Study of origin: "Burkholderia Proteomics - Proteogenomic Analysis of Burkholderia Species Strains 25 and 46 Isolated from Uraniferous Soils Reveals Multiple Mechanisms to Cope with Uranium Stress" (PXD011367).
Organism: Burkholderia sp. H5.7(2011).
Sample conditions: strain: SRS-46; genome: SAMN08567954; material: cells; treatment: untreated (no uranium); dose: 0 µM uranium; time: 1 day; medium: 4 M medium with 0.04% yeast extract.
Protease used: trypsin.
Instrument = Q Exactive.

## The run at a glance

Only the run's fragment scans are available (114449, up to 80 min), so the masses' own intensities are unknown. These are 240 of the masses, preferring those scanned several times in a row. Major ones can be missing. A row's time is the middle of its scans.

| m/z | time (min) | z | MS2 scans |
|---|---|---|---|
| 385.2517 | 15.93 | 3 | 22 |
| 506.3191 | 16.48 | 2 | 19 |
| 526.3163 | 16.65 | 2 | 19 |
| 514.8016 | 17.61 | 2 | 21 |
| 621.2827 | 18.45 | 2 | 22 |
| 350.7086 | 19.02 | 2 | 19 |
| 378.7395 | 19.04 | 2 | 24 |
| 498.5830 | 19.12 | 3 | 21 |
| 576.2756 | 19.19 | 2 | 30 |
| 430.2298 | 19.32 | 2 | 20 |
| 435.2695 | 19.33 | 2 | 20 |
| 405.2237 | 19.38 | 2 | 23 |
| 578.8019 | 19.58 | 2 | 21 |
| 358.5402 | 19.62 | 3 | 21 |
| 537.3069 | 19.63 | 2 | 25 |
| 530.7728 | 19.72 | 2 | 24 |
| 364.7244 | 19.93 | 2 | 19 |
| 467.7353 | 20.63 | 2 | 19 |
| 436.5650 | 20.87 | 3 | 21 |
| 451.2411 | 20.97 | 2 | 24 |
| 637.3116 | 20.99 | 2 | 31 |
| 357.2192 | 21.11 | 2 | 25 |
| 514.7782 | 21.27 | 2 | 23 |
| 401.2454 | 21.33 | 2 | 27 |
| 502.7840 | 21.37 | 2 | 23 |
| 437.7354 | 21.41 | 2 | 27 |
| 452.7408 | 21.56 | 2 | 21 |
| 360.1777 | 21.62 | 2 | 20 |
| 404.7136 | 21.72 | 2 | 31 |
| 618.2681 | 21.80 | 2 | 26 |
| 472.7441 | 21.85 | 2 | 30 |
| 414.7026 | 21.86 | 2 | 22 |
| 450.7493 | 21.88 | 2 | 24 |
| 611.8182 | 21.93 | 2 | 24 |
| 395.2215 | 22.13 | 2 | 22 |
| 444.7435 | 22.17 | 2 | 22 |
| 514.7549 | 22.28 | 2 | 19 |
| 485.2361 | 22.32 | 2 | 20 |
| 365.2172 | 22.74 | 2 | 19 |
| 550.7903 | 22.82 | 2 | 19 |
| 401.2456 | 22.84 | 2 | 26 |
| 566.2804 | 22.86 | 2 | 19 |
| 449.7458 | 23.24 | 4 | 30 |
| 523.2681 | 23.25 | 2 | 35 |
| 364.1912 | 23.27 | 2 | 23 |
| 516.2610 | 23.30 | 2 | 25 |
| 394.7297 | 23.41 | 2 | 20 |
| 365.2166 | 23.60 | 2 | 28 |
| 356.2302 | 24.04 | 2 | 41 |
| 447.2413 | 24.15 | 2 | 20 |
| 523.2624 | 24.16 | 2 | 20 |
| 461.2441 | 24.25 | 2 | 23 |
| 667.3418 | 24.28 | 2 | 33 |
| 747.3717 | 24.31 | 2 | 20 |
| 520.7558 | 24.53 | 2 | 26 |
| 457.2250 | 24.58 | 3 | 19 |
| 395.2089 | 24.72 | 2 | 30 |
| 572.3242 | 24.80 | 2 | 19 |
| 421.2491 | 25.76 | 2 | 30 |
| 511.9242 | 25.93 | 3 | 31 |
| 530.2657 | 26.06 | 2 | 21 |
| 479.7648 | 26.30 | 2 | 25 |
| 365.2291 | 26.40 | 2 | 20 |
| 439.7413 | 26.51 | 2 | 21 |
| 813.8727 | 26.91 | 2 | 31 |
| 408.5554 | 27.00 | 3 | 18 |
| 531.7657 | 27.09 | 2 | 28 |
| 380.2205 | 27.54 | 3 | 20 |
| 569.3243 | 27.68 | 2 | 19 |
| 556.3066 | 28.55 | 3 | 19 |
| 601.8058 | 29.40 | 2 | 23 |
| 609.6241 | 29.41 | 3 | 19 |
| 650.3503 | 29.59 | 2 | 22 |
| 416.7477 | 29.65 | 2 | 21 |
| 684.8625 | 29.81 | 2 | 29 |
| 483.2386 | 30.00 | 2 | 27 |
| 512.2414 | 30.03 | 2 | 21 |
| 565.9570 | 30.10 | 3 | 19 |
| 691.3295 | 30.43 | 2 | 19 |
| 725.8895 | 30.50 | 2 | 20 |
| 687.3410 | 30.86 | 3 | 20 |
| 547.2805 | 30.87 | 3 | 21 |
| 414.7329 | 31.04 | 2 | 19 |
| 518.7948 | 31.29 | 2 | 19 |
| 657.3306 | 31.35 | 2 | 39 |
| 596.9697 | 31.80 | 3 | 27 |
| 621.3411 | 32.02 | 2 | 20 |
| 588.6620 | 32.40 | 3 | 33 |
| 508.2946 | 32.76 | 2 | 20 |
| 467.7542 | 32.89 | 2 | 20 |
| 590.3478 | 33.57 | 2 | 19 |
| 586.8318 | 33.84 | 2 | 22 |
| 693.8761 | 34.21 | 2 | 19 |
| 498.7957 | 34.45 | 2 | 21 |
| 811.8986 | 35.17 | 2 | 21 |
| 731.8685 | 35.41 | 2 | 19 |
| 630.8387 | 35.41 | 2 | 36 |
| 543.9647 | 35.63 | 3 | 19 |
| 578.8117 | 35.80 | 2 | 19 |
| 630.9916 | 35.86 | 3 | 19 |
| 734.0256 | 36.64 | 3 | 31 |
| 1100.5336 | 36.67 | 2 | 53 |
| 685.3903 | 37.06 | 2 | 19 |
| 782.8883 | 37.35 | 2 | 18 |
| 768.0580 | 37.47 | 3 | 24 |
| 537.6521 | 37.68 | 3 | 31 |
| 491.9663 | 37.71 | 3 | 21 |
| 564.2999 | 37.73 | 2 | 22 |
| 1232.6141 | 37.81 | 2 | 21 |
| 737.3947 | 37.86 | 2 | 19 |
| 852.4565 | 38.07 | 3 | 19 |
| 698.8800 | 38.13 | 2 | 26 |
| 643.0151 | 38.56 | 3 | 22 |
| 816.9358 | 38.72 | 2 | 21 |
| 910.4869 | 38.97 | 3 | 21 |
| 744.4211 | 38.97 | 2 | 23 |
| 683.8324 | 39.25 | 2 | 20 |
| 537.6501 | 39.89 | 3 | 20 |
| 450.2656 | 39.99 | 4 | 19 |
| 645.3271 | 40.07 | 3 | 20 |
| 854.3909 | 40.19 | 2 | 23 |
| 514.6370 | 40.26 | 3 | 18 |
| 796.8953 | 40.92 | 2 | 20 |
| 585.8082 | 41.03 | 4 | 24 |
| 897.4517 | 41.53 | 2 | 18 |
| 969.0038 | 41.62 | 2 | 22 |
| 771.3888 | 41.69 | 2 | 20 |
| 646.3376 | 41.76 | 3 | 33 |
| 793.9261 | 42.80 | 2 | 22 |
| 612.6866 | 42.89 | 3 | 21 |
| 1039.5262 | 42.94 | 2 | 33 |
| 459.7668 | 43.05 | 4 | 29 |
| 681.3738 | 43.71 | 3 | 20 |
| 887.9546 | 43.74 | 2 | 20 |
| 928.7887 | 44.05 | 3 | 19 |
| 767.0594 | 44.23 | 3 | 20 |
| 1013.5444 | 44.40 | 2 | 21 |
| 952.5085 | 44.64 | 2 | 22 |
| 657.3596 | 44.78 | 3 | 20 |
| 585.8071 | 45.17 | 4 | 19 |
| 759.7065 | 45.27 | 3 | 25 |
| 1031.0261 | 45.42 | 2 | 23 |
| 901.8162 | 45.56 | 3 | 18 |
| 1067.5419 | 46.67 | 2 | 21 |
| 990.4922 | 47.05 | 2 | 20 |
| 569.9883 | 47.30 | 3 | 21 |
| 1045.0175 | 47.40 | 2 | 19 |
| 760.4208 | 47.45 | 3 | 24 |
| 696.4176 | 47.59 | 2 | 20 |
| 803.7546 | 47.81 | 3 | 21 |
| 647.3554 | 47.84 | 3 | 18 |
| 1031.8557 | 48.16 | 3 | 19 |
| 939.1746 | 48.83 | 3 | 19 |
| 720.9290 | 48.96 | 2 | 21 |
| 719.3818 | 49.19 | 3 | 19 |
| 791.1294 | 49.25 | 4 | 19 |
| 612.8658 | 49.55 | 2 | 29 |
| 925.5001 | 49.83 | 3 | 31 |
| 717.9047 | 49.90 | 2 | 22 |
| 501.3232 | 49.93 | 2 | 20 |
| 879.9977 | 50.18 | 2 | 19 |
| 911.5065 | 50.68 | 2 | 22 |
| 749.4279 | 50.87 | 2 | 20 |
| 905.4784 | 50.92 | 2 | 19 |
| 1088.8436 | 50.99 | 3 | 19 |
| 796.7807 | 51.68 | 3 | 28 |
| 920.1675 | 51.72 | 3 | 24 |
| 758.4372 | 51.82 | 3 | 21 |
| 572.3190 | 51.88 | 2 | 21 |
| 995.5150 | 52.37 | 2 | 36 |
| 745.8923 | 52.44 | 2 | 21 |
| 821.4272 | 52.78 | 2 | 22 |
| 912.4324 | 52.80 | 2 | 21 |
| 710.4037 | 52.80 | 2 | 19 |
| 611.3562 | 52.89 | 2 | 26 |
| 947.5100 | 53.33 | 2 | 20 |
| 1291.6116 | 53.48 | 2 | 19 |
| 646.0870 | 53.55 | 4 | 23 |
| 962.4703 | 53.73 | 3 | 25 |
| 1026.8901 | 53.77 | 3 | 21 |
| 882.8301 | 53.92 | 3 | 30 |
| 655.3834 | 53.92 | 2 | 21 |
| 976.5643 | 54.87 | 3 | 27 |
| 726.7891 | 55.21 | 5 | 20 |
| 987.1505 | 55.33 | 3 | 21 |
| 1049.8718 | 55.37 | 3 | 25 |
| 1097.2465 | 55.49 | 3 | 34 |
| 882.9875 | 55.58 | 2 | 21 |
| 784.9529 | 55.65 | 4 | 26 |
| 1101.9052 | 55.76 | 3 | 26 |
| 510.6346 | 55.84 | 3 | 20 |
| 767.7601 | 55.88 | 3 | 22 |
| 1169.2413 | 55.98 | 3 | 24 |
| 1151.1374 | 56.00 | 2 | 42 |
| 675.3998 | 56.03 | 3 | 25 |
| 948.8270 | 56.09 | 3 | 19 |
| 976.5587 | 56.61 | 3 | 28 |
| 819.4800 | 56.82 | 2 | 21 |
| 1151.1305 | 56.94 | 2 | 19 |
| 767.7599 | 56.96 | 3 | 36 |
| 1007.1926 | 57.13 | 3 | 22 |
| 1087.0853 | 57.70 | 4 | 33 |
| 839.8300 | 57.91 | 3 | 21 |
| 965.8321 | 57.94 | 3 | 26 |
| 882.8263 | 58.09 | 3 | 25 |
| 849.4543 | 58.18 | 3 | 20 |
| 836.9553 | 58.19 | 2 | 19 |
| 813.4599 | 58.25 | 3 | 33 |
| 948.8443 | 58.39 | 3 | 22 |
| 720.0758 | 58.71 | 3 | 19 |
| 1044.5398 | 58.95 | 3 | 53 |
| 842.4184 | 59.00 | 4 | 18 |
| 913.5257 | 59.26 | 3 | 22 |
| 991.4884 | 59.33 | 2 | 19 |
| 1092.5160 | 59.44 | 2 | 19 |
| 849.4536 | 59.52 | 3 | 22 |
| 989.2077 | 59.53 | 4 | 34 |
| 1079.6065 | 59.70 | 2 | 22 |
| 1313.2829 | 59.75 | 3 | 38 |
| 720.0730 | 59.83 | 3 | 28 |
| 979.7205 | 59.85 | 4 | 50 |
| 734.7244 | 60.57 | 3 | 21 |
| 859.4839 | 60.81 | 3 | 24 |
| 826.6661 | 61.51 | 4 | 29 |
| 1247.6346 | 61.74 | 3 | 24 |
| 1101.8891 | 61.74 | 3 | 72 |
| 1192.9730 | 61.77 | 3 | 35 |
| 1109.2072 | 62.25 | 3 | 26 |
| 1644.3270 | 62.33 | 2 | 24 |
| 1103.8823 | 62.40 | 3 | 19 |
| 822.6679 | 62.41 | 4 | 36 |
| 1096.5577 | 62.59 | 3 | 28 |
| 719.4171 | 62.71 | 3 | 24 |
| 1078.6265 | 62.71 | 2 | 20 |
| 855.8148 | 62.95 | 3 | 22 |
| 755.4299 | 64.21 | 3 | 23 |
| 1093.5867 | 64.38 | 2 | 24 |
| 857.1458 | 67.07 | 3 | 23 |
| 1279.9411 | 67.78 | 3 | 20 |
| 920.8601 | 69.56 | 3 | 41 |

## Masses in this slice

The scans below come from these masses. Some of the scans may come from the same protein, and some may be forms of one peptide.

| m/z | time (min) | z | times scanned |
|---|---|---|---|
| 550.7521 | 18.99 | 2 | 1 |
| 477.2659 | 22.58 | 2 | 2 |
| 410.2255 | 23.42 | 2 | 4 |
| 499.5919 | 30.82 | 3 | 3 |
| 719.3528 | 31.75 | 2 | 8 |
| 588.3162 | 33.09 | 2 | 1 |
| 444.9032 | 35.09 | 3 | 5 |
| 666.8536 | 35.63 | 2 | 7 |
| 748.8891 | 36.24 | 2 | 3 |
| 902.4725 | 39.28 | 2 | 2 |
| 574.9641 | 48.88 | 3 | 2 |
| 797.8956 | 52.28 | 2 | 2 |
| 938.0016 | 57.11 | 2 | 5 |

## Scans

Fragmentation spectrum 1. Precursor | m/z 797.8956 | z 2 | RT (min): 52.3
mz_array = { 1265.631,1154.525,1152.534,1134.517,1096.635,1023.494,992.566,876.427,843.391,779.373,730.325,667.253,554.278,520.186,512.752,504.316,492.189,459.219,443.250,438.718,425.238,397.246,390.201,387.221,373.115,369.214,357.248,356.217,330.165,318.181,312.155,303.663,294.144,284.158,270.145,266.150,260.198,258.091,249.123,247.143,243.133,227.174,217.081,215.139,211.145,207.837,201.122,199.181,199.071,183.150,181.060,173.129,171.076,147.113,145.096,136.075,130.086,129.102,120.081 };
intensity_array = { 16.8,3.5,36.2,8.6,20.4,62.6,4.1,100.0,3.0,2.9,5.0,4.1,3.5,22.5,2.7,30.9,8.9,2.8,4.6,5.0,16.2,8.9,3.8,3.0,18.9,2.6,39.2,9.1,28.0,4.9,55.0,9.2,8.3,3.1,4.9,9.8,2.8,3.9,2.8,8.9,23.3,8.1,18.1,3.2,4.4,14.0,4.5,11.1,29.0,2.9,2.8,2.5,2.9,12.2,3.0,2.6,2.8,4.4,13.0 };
Possible peptides:
1. ESLLEFPC[Carbamidomethyl]DFPIK, very high
Peak assignments:
120.081 → imm. F
129.102 → y1-H2O
130.086 → y1-NH3
147.113 → y1
173.129 → internal SL-CO
183.150 → internal PI-CO
199.071 → b2-H2O
199.181 → internal LL-CO
201.122 → internal SL
211.145 → internal PI
215.139 → internal LE-CO
217.081 → b2
227.174 → internal LL
243.133 → internal LE
258.091 → internal PC[Carbamidomethyl]
260.198 → y2
312.155 → b3-H2O
330.165 → b3
356.217 → internal LLE
357.248 → y3
373.115 → internal PC[Carbamidomethyl]D
390.201 → internal LEF
425.238 → b4-H2O
438.718 → y7 2+
443.250 → b4
504.316 → y4
520.186 → internal FPC[Carbamidomethyl]D
554.278 → b5-H2O
730.325 → internal PC[Carbamidomethyl]DFPI
779.373 → y6
876.427 → y7
1023.494 → y8
1134.517 → y9-H2O
1152.534 → y9
1265.631 → y10

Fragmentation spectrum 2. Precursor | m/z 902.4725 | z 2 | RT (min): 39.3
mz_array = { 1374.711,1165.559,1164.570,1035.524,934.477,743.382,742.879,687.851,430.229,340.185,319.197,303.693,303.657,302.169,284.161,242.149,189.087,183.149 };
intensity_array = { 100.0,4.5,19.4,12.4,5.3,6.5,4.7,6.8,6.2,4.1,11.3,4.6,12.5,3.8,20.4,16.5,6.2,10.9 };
Possible peptides:
1. TSIQPIETSTTLVEER, high
Peak assignments:
189.087 → b2
242.149 → internal IQ
284.161 → b3-H2O
302.169 → b3
340.185 → internal PIE
430.229 → b4
687.851 → y12 2+
742.879 → y13-H2O 2+
743.382 → y13-NH3 2+
934.477 → y8
1035.524 → y9
1164.570 → y10
1374.711 → y12

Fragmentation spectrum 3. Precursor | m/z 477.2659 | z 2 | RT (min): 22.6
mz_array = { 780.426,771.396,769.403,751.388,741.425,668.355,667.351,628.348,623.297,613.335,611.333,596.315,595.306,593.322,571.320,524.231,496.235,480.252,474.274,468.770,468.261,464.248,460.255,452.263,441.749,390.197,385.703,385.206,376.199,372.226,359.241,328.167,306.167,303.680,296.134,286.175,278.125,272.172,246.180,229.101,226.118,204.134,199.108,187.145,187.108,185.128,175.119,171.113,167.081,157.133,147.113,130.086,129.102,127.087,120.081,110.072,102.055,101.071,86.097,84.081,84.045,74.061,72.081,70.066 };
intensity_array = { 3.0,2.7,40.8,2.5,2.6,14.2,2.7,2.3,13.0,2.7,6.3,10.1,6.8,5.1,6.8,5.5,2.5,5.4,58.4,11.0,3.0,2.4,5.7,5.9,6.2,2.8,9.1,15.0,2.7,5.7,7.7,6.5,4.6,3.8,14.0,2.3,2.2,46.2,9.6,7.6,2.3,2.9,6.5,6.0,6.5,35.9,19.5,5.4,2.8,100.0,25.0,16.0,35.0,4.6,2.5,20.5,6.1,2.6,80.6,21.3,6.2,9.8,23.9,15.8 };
Possible peptides:
1. ALTGHPMVK, very high
Peak assignments:
70.066 → imm. P
72.081 → imm. V
74.061 → imm. T
84.081 → imm. K-NH3
86.097 → imm. L/I
110.072 → imm. H
129.102 → y1-H2O
130.086 → y1-NH3
147.113 → y1
157.133 → a2
185.128 → b2
229.101 → internal PM
246.180 → y2
278.125 → internal TGH-H2O
286.175 → b3
296.134 → internal TGH
306.167 → y5 2+
328.167 → internal PMV
376.199 → y7-H2O 2+
385.206 → y7 2+
441.749 → y8 2+
452.263 → a5
468.261 → parent-H2O 2+
474.274 → y4
480.252 → b5
611.333 → y5
668.355 → y6
751.388 → y7-H2O
769.403 → y7

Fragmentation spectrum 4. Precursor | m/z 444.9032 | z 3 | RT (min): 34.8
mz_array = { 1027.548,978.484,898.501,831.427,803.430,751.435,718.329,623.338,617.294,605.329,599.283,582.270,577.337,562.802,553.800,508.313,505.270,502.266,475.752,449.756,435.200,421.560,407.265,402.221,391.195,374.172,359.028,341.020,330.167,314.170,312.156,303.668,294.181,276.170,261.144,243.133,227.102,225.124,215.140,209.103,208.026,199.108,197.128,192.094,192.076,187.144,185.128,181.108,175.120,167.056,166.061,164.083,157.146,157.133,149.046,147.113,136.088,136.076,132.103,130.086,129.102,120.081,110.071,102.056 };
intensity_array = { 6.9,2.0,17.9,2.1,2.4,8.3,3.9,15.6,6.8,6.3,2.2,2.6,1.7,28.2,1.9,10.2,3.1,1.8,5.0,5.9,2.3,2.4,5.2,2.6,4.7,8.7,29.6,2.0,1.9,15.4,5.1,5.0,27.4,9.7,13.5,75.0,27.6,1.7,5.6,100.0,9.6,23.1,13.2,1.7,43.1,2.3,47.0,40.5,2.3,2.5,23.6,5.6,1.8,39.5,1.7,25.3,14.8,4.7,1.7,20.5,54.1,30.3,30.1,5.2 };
Possible peptides:
1. AHPEFKDTIFK, very high
Peak assignments:
102.056 → imm. E
110.071 → imm. H
120.081 → imm. F
129.102 → y1-H2O
130.086 → y1-NH3
147.113 → y1
181.108 → a2
187.144 → internal TI-CO
197.128 → internal TI-H2O
199.108 → internal PE-CO
209.103 → b2
215.140 → internal TI
227.102 → internal PE
276.170 → y2-H2O
294.181 → y2
312.156 → internal DTI-H2O
330.167 → internal DTI
374.172 → internal PEF
391.195 → internal FKD
407.265 → y3
435.200 → b4
449.756 → y7 2+
502.266 → internal PEFK
505.270 → y8-H2O 2+
508.313 → y4
553.800 → y9-H2O 2+
562.802 → y9 2+
582.270 → b5
605.329 → y5-H2O
617.294 → internal PEFKD
623.338 → y5
751.435 → y6
898.501 → y7
1027.548 → y8

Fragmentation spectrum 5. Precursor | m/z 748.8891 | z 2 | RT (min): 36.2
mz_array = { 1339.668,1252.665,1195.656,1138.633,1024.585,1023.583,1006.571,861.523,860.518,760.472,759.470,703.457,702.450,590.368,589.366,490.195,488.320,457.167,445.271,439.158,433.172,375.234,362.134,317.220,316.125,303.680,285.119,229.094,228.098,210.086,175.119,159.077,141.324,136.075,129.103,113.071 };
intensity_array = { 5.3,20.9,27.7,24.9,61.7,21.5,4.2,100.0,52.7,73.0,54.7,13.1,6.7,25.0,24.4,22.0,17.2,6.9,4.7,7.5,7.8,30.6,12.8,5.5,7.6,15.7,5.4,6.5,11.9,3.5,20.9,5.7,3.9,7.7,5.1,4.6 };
Possible peptides:
1. ASSGGNYTGLTITVR, very high
Peak assignments:
136.075 → imm. Y
159.077 → b2
175.119 → y1
228.098 → b3-H2O
229.094 → internal GGN
285.119 → b4-H2O
316.125 → internal SGGN
375.234 → y3
457.167 → b6-NH3
488.320 → y4
589.366 → y5
702.450 → y6
759.470 → y7
860.518 → y8
1023.583 → y9

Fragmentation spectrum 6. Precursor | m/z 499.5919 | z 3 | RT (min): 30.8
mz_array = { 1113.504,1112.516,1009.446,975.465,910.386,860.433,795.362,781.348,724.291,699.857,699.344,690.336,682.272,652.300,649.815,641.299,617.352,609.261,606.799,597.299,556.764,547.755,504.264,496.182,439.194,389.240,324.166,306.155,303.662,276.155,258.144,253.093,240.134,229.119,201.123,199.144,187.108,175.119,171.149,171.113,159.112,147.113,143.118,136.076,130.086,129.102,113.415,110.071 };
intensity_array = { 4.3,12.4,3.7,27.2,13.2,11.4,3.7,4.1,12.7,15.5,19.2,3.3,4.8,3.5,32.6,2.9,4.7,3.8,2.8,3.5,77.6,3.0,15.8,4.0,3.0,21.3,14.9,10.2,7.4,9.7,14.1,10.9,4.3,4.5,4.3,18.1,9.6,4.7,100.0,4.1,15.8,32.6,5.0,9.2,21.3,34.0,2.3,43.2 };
Possible peptides:
1. VVSVHDNEIDLEK, very high
Peak assignments:
110.071 → imm. H
129.102 → y1-H2O
130.086 → y1-NH3
147.113 → y1
159.112 → internal VS-CO
171.149 → a2
187.108 → internal VS
199.144 → b2
201.123 → internal ID-CO
229.119 → internal ID
253.093 → internal HD
258.144 → y2-H2O
276.155 → y2
306.155 → internal SVH-H2O
324.166 → internal SVH
389.240 → y3
439.194 → internal SVHD
496.182 → internal HDNE
504.264 → y4
547.755 → y9-H2O 2+
556.764 → y9 2+
597.299 → y10-H2O 2+
617.352 → y5
641.299 → y11-NH3 2+
649.815 → y11 2+
690.336 → y12-H2O 2+
699.344 → y12 2+
860.433 → y7
975.465 → y8
1112.516 → y9

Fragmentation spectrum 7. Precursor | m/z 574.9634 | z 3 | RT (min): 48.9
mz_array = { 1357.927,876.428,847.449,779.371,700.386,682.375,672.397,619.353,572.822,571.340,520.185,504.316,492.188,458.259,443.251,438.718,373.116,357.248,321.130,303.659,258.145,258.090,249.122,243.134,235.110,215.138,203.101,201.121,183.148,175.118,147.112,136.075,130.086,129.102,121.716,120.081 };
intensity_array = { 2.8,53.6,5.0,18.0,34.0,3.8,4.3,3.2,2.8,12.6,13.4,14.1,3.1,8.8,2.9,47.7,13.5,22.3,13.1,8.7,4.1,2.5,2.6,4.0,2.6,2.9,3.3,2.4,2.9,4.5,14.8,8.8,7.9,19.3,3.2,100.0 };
Compared with scan 1, this peptide measures about 128.09 Da heavier. Recurring here: scan 1's y1, y3, y4, y6, y7 and y7 2+. Moved by the same mass: scan 1's b3 to 458.259 (b4 here), b4 to 571.340 (b5 here).
Possible peptides:
1. KESLLEFPC[Carbamidomethyl]DFPIK, very high
Peak assignments:
120.081 → imm. F
129.102 → y1-H2O
130.086 → y1-NH3
147.112 → y1
201.121 → internal SL
215.138 → internal LE-CO
243.134 → internal LE
258.090 → internal PC[Carbamidomethyl]
258.145 → b2
357.248 → y3
373.116 → internal PC[Carbamidomethyl]D
438.718 → y7 2+
443.251 → internal ESLL
458.259 → b4
504.316 → y4
520.185 → internal FPC[Carbamidomethyl]D
571.340 → b5
682.375 → b6-H2O
700.386 → b6
779.371 → y6
847.449 → b7
876.428 → y7

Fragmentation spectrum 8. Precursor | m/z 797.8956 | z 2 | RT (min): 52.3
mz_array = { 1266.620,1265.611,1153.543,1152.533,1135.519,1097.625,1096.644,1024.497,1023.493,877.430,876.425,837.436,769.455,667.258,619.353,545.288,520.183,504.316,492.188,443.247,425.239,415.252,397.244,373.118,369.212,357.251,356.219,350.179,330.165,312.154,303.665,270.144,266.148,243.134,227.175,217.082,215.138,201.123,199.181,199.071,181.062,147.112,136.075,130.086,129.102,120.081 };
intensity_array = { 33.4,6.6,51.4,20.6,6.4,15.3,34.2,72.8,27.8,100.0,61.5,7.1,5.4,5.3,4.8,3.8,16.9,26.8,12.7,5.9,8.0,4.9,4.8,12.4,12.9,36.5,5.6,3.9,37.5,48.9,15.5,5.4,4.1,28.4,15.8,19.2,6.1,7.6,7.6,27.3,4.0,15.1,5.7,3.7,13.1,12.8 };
Same precursor as scan 1 and at about the same time. Recurring here: that scan's b4, y1, y3, y4, y7, y8, y9 and y10.
Possible peptides:
1. ESLLEFPC[Carbamidomethyl]DFPIK, very high
Peak assignments:
120.081 → imm. F
129.102 → y1-H2O
130.086 → y1-NH3
147.112 → y1
199.071 → b2-H2O
199.181 → internal LL-CO
201.123 → internal SL
215.138 → internal LE-CO
217.082 → b2
227.175 → internal LL
243.134 → internal LE
312.154 → b3-H2O
330.165 → b3
356.219 → internal LLE
357.251 → y3
373.118 → internal PC[Carbamidomethyl]D
415.252 → a4
425.239 → b4-H2O
443.247 → b4
504.316 → y4
520.183 → internal FPC[Carbamidomethyl]D
876.425 → y7
1023.493 → y8
1135.519 → y9-NH3
1152.533 → y9
1265.611 → y10

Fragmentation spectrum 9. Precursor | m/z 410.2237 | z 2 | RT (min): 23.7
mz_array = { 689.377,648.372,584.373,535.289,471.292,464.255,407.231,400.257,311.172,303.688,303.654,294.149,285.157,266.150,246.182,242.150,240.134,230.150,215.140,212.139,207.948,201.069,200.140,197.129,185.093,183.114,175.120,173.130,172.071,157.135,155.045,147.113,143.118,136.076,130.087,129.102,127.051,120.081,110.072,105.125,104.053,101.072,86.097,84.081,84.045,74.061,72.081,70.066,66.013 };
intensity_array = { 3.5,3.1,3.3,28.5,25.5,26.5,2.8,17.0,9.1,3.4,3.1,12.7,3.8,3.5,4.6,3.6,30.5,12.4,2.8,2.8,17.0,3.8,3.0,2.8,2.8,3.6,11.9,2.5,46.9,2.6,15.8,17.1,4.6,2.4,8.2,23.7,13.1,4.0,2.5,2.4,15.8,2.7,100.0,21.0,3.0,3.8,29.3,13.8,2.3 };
Possible peptides:
1. GNLAGLM[Oxidation]K, low
2. GNIAGLM[Oxidation]K, low
I/L variants: identical fragment masses.
Peak assignments for the first candidate:
84.081 → imm. K-NH3
86.097 → imm. L/I
104.053 → imm. M
129.102 → y1-H2O
130.087 → y1-NH3
147.113 → y1
155.045 → b2-NH3
172.071 → b2
230.150 → y2-CH4SO
242.150 → internal LAG
285.157 → b3
294.149 → y2
400.257 → y4-CH4SO
407.231 → y3
464.255 → y4
471.292 → y5-CH4SO
535.289 → y5
584.373 → y6-CH4SO
648.372 → y6

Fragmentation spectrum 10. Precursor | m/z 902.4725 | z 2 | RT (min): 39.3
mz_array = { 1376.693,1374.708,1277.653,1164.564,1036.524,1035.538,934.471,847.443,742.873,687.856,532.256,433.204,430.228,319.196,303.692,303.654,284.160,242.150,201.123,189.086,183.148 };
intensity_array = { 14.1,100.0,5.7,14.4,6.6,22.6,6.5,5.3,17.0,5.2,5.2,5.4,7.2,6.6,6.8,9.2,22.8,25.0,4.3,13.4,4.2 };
The same precursor as scan 2 and at about the same time. The peaks in common include scan 2's b2, b4, y8, y9, y10, y12 and y12 2+.
Possible peptides:
1. TSIQPIETSTTLVEER, very high
Peak assignments:
189.086 → b2
201.123 → internal SI
242.150 → internal IQ
284.160 → b3-H2O
430.228 → b4
433.204 → y3
687.856 → y12 2+
742.873 → y13-H2O 2+
847.443 → y7
934.471 → y8
1035.538 → y9
1164.564 → y10
1277.653 → y11
1374.708 → y12

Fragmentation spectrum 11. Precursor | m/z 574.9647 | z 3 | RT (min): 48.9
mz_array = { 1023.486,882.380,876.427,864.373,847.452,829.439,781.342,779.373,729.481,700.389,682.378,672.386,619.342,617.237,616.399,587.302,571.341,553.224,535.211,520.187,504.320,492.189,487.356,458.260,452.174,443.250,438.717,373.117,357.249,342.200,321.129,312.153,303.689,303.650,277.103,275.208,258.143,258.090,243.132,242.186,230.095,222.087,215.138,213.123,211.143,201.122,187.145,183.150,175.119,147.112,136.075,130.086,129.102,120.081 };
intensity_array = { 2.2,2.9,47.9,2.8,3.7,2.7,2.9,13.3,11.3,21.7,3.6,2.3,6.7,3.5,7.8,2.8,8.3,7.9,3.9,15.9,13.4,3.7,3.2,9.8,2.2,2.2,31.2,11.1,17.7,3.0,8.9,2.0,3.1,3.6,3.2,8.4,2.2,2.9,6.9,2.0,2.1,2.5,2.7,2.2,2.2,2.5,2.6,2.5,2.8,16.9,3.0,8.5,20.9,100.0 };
Same precursor as scan 7 and at about the same time. The peaks in common include that scan's b6, b7, y1, y3, y4, y6, y7 and y7 2+.
Possible peptides:
1. KESLLEFPC[Carbamidomethyl]DFPIK, very high
Peak assignments:
120.081 → imm. F
129.102 → y1-H2O
130.086 → y1-NH3
147.112 → y1
183.150 → internal PI-CO
201.122 → internal SL
211.143 → internal PI
215.138 → internal LE-CO
230.095 → internal PC[Carbamidomethyl]-CO
242.186 → y2-H2O
243.132 → internal LE
258.090 → internal PC[Carbamidomethyl]
258.143 → b2
357.249 → y3
373.117 → internal PC[Carbamidomethyl]D
438.717 → y7 2+
443.250 → internal ESLL
458.260 → b4
504.320 → y4
520.187 → internal FPC[Carbamidomethyl]D
571.341 → b5
617.237 → internal PC[Carbamidomethyl]DFP
619.342 → y5
672.386 → a6
682.378 → b6-H2O
700.389 → b6
779.373 → y6
829.439 → b7-H2O
847.452 → b7
876.427 → y7
1023.486 → y8

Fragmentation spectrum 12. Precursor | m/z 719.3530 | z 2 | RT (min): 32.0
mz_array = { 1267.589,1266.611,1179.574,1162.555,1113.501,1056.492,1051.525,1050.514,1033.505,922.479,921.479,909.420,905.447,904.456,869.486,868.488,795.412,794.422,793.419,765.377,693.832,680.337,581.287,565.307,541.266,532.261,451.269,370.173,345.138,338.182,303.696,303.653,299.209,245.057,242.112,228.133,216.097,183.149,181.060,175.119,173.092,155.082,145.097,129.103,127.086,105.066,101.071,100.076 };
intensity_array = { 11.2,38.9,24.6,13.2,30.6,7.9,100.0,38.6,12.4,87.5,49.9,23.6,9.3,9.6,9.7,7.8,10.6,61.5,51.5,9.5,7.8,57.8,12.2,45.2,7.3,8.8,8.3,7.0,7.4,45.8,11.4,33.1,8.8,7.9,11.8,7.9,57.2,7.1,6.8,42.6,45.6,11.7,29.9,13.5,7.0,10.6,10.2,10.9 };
Possible peptides:
1. ATSQEQLDNIYR, very high
Peak assignments:
101.071 → imm. Q
145.097 → a2
155.082 → b2-H2O
173.092 → b2
175.119 → y1
216.097 → internal SQ
228.133 → internal NI
242.112 → b3-H2O
338.182 → y2
345.138 → internal SQE
370.173 → b4-H2O
451.269 → y3
565.307 → y4
680.337 → y5
793.419 → y6
904.456 → y7-NH3
921.479 → y7
1050.514 → y8

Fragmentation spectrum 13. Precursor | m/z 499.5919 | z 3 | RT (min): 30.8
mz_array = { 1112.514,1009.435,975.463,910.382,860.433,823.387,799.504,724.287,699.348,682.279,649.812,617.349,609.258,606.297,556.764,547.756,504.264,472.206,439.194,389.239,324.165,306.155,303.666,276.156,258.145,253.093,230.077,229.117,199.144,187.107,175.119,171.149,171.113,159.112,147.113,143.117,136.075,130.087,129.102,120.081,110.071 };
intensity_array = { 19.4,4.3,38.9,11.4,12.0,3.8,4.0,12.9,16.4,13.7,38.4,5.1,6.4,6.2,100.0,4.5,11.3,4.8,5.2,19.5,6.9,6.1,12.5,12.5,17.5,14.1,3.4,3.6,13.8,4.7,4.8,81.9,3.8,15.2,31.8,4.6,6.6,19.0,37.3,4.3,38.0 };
Same precursor as scan 6 and at about the same time. Recurring here: scan 6's y4, y5, y7, y8, y9, y9 2+, y11 2+ and y12 2+.
Possible peptides:
1. VVSVHDNEIDLEK, very high
Peak assignments:
110.071 → imm. H
129.102 → y1-H2O
130.087 → y1-NH3
147.113 → y1
159.112 → internal VS-CO
171.149 → a2
187.107 → internal VS
199.144 → b2
229.117 → internal ID
230.077 → internal DN
253.093 → internal HD
258.145 → y2-H2O
276.156 → y2
306.155 → internal SVH-H2O
324.165 → internal SVH
389.239 → y3
439.194 → internal SVHD
472.206 → internal DNEI
504.264 → y4
547.756 → y9-H2O 2+
556.764 → y9 2+
606.297 → y10 2+
617.349 → y5
649.812 → y11 2+
699.348 → y12 2+
860.433 → y7
975.463 → y8
1112.514 → y9

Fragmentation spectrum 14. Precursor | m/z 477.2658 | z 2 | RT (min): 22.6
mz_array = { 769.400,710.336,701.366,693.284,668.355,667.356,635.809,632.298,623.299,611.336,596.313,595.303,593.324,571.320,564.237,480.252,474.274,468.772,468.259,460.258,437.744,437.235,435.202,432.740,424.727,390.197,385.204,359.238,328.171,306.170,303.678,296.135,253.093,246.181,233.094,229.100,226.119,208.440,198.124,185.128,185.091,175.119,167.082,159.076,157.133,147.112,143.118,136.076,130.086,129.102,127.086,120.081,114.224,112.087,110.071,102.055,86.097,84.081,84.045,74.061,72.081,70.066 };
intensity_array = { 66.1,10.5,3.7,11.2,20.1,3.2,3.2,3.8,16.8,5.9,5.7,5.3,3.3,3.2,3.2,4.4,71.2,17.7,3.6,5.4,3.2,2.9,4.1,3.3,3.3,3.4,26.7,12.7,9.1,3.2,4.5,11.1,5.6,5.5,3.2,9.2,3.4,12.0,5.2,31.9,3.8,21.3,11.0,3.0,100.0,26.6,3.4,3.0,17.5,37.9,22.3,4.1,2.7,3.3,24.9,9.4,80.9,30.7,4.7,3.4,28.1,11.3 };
Same precursor as scan 3 and at about the same time. Shared peaks include scan 3's y1, y2, y4, y5, y5 2+, y6, y7 and y7 2+.
Possible peptides:
1. ALTGHPMVK, very high
Peak assignments:
70.066 → imm. P
72.081 → imm. V
74.061 → imm. T
84.081 → imm. K-NH3
86.097 → imm. L/I
110.071 → imm. H
129.102 → y1-H2O
130.086 → y1-NH3
147.112 → y1
157.133 → a2
159.076 → internal TG
185.128 → b2
229.100 → internal PM
246.181 → y2
296.135 → internal TGH
306.170 → y5 2+
328.171 → internal PMV
385.204 → y7 2+
432.740 → y8-H2O 2+
468.259 → parent-H2O 2+
474.274 → y4
480.252 → b5
611.336 → y5
668.355 → y6
769.400 → y7

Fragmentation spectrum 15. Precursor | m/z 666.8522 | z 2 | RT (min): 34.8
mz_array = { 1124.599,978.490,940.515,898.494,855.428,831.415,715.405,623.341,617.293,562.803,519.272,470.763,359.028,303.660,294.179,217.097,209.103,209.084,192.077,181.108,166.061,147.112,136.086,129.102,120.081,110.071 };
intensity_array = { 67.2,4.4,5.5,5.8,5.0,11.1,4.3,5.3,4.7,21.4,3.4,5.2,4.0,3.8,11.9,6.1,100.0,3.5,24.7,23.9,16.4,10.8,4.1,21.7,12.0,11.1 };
The same neutral mass as scan 4, in a different charge state and at about the same time. Shared peaks include scan 4's b2, y1, y2, y5, y7 and y9 2+.
Possible peptides:
1. AHPEFKDTIFK, very high
Peak assignments:
110.071 → imm. H
120.081 → imm. F
129.102 → y1-H2O
147.112 → y1
181.108 → a2
209.103 → b2
294.179 → y2
303.660 → y5-NH3 2+
562.803 → y9 2+
617.293 → internal PEFKD
623.341 → y5
898.494 → y7
1124.599 → y9

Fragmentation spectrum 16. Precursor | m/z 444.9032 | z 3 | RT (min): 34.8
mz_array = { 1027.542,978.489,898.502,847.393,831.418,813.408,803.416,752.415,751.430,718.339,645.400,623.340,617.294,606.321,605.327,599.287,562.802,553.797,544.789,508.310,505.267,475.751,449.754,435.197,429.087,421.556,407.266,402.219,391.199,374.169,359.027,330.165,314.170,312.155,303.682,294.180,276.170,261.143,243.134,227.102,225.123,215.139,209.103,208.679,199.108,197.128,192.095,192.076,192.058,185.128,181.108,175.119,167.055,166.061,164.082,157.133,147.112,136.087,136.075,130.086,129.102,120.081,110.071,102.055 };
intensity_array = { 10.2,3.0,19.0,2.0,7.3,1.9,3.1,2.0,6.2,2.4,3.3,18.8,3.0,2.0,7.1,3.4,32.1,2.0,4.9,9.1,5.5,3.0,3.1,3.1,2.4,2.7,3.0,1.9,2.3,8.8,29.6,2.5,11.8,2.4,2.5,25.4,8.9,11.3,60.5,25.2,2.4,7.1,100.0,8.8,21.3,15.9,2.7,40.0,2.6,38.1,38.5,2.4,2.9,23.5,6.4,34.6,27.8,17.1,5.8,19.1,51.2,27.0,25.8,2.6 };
The same precursor as scan 4 and at about the same time. The peaks in common include that scan's y3, y4, y5, y6, y7, y7 2+, y8 and y9 2+.
Possible peptides:
1. AHPEFKDTIFK, very high
Peak assignments:
102.055 → imm. E
110.071 → imm. H
120.081 → imm. F
129.102 → y1-H2O
130.086 → y1-NH3
147.112 → y1
181.108 → a2
197.128 → internal TI-H2O
199.108 → internal PE-CO
209.103 → b2
215.139 → internal TI
227.102 → internal PE
276.170 → y2-H2O
294.180 → y2
312.155 → internal DTI-H2O
330.165 → internal DTI
374.169 → internal PEF
391.199 → internal FKD
407.266 → y3
435.197 → b4
449.754 → y7 2+
505.267 → y8-H2O 2+
508.310 → y4
553.797 → y9-H2O 2+
562.802 → y9 2+
605.327 → y5-H2O
617.294 → internal PEFKD
623.340 → y5
718.339 → internal PEFKDT
751.430 → y6
898.502 → y7
1027.542 → y8

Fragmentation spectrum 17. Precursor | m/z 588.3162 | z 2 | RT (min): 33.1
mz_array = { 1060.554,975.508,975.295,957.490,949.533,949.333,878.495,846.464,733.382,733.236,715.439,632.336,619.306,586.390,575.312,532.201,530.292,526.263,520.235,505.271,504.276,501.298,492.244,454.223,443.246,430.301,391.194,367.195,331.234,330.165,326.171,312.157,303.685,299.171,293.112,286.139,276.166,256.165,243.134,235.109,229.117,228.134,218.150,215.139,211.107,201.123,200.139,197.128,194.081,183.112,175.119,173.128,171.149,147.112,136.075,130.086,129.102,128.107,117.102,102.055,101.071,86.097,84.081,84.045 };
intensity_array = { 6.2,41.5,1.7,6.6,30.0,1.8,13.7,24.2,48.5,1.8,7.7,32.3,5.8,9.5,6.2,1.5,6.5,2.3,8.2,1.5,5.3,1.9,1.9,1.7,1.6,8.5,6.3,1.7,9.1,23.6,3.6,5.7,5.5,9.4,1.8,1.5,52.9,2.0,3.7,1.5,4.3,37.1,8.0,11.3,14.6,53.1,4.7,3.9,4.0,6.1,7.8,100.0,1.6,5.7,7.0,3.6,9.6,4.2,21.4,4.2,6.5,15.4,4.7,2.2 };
Possible peptides:
1. TVELTGAIDTR, very high
Peak assignments:
84.045 → imm. E-H2O
86.097 → imm. L/I
102.055 → imm. E
173.128 → a2
175.119 → y1
183.112 → b2-H2O
197.128 → internal LT-H2O
201.123 → b2
211.107 → internal VE-H2O
215.139 → internal LT
229.117 → internal VE
243.134 → internal EL
276.166 → y2
312.157 → b3-H2O
330.165 → b3
367.195 → y7 2+
391.194 → y3
443.246 → b4
504.276 → y4
575.312 → y5
632.336 → y6
733.382 → y7
846.464 → y8
957.490 → y9-H2O
975.508 → y9
Apparently also in the isolation window: VQAYEGVVIAK, 2+, precursor 588.83. Ions: y1 147.112, y2 218.150, b2 228.134, b3 299.171, y3 331.234, y4 430.301, y6 586.390, y8 878.495, y9 949.533

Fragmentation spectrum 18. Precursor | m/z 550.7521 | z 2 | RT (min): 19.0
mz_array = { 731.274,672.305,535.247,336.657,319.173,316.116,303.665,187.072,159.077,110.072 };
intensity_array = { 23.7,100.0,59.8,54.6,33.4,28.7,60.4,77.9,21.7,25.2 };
Possible peptides:
1. GEEIHTDGSR, very high
Peak assignments:
110.072 → imm. H
159.077 → a2
187.072 → b2
316.116 → b3
319.173 → y3
336.657 → y6 2+
535.247 → y5
672.305 → y6

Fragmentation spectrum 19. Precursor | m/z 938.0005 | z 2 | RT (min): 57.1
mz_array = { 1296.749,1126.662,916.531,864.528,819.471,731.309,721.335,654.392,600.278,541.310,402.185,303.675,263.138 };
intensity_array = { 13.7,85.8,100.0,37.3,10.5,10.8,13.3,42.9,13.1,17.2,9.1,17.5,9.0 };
Possible peptides:
1. MSGMTAGLPLPPGFK[Methyl]LPF, very low
Peak assignments:
263.138 → y2
541.310 → internal PPGFK[Methyl]
654.392 → internal PPGFK[Methyl]L
731.309 → b8-H2O
819.471 → y7
916.531 → y8
1126.662 → y10
1296.749 → y12

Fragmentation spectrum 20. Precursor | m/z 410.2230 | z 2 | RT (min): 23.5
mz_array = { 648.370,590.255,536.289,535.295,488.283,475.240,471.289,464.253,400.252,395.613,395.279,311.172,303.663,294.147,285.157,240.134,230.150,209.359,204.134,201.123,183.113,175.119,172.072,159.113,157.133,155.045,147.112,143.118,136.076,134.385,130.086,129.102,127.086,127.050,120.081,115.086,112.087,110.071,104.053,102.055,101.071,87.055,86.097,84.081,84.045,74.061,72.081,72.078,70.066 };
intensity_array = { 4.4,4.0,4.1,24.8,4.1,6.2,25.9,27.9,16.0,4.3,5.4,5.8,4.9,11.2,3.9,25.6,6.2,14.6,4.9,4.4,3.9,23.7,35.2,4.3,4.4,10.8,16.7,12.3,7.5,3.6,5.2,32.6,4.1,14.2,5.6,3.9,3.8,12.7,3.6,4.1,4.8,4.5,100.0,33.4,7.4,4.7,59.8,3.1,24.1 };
Possible peptides:
1. GNLAGLM[Oxidation]K, low
2. GNIAGLM[Oxidation]K, low
I/L variants: identical fragment masses.
Peak assignments for the first candidate:
84.081 → imm. K-NH3
86.097 → imm. L/I
87.055 → imm. N
104.053 → imm. M
129.102 → y1-H2O
130.086 → y1-NH3
147.112 → y1
155.045 → b2-NH3
172.072 → b2
230.150 → y2-CH4SO
285.157 → b3
294.147 → y2
400.252 → y4-CH4SO
464.253 → y4
471.289 → y5-CH4SO
535.295 → y5
648.370 → y6

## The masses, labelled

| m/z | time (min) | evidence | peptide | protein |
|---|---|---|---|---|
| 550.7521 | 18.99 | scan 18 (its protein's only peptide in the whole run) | GEEIHTDGSR | Rhs element Vgr family protein (A0AA88Z8L8) (rests on one peptide) |
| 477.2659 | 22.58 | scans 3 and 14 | ALTGHPMVK | UPF0250 protein WK53_25490 (A0AAW3NKQ9) |
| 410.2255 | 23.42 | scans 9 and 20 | GNLAGLM[Oxidation]K (I or L uncertain) | Nucleoid-associated protein WJ96_24435 (A0AAW3MJ22) |
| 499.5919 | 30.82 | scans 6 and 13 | VVSVHDNEIDLEK | UPF0250 protein WK53_25490 (A0AAW3NKQ9) |
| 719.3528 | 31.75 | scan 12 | ATSQEQLDNIYR | UPF0250 protein WK53_25490 (A0AAW3NKQ9) |
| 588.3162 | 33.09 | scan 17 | TVELTGAIDTR | UPF0250 protein WK53_25490 (A0AAW3NKQ9) |
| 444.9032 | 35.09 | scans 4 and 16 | AHPEFKDTIFK | UPF0250 protein WK53_25490 (A0AAW3NKQ9) |
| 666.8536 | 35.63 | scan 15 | AHPEFKDTIFK | UPF0250 protein WK53_25490 (A0AAW3NKQ9) |
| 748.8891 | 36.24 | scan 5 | ASSGGNYTGLTITVR | UPF0250 protein WK53_25490 (A0AAW3NKQ9) |
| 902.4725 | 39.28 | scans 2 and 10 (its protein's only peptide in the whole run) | TSIQPIETSTTLVEER | ABC transporter ATP-binding protein (A0AB74D790) (rests on one peptide) |
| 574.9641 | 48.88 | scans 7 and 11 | KESLLEFPC[Carbamidomethyl]DFPIK | UPF0250 protein WK53_25490 (A0AAW3NKQ9) |
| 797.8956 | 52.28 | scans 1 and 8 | ESLLEFPC[Carbamidomethyl]DFPIK | UPF0250 protein WK53_25490 (A0AAW3NKQ9) |
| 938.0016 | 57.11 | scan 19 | MSGMTAGLPLPPGFK[Methyl]LPF (only a guess) | Nucleoid-associated protein WJ96_24435 (A0AAW3MJ22), if the peptide is right |

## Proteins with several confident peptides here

- Scans 1, 3, 4, 5, 6, 7, 8, 11, 12, 13, 14, 15, 16 and 17: 8 peptides of UPF0250 protein WK53_25490 (WK53_25490, A0AAW3NKQ9, Burkholderia ubonensis). These scans cover residues 7-31, 36-59 and 64-99 of its 102 residues.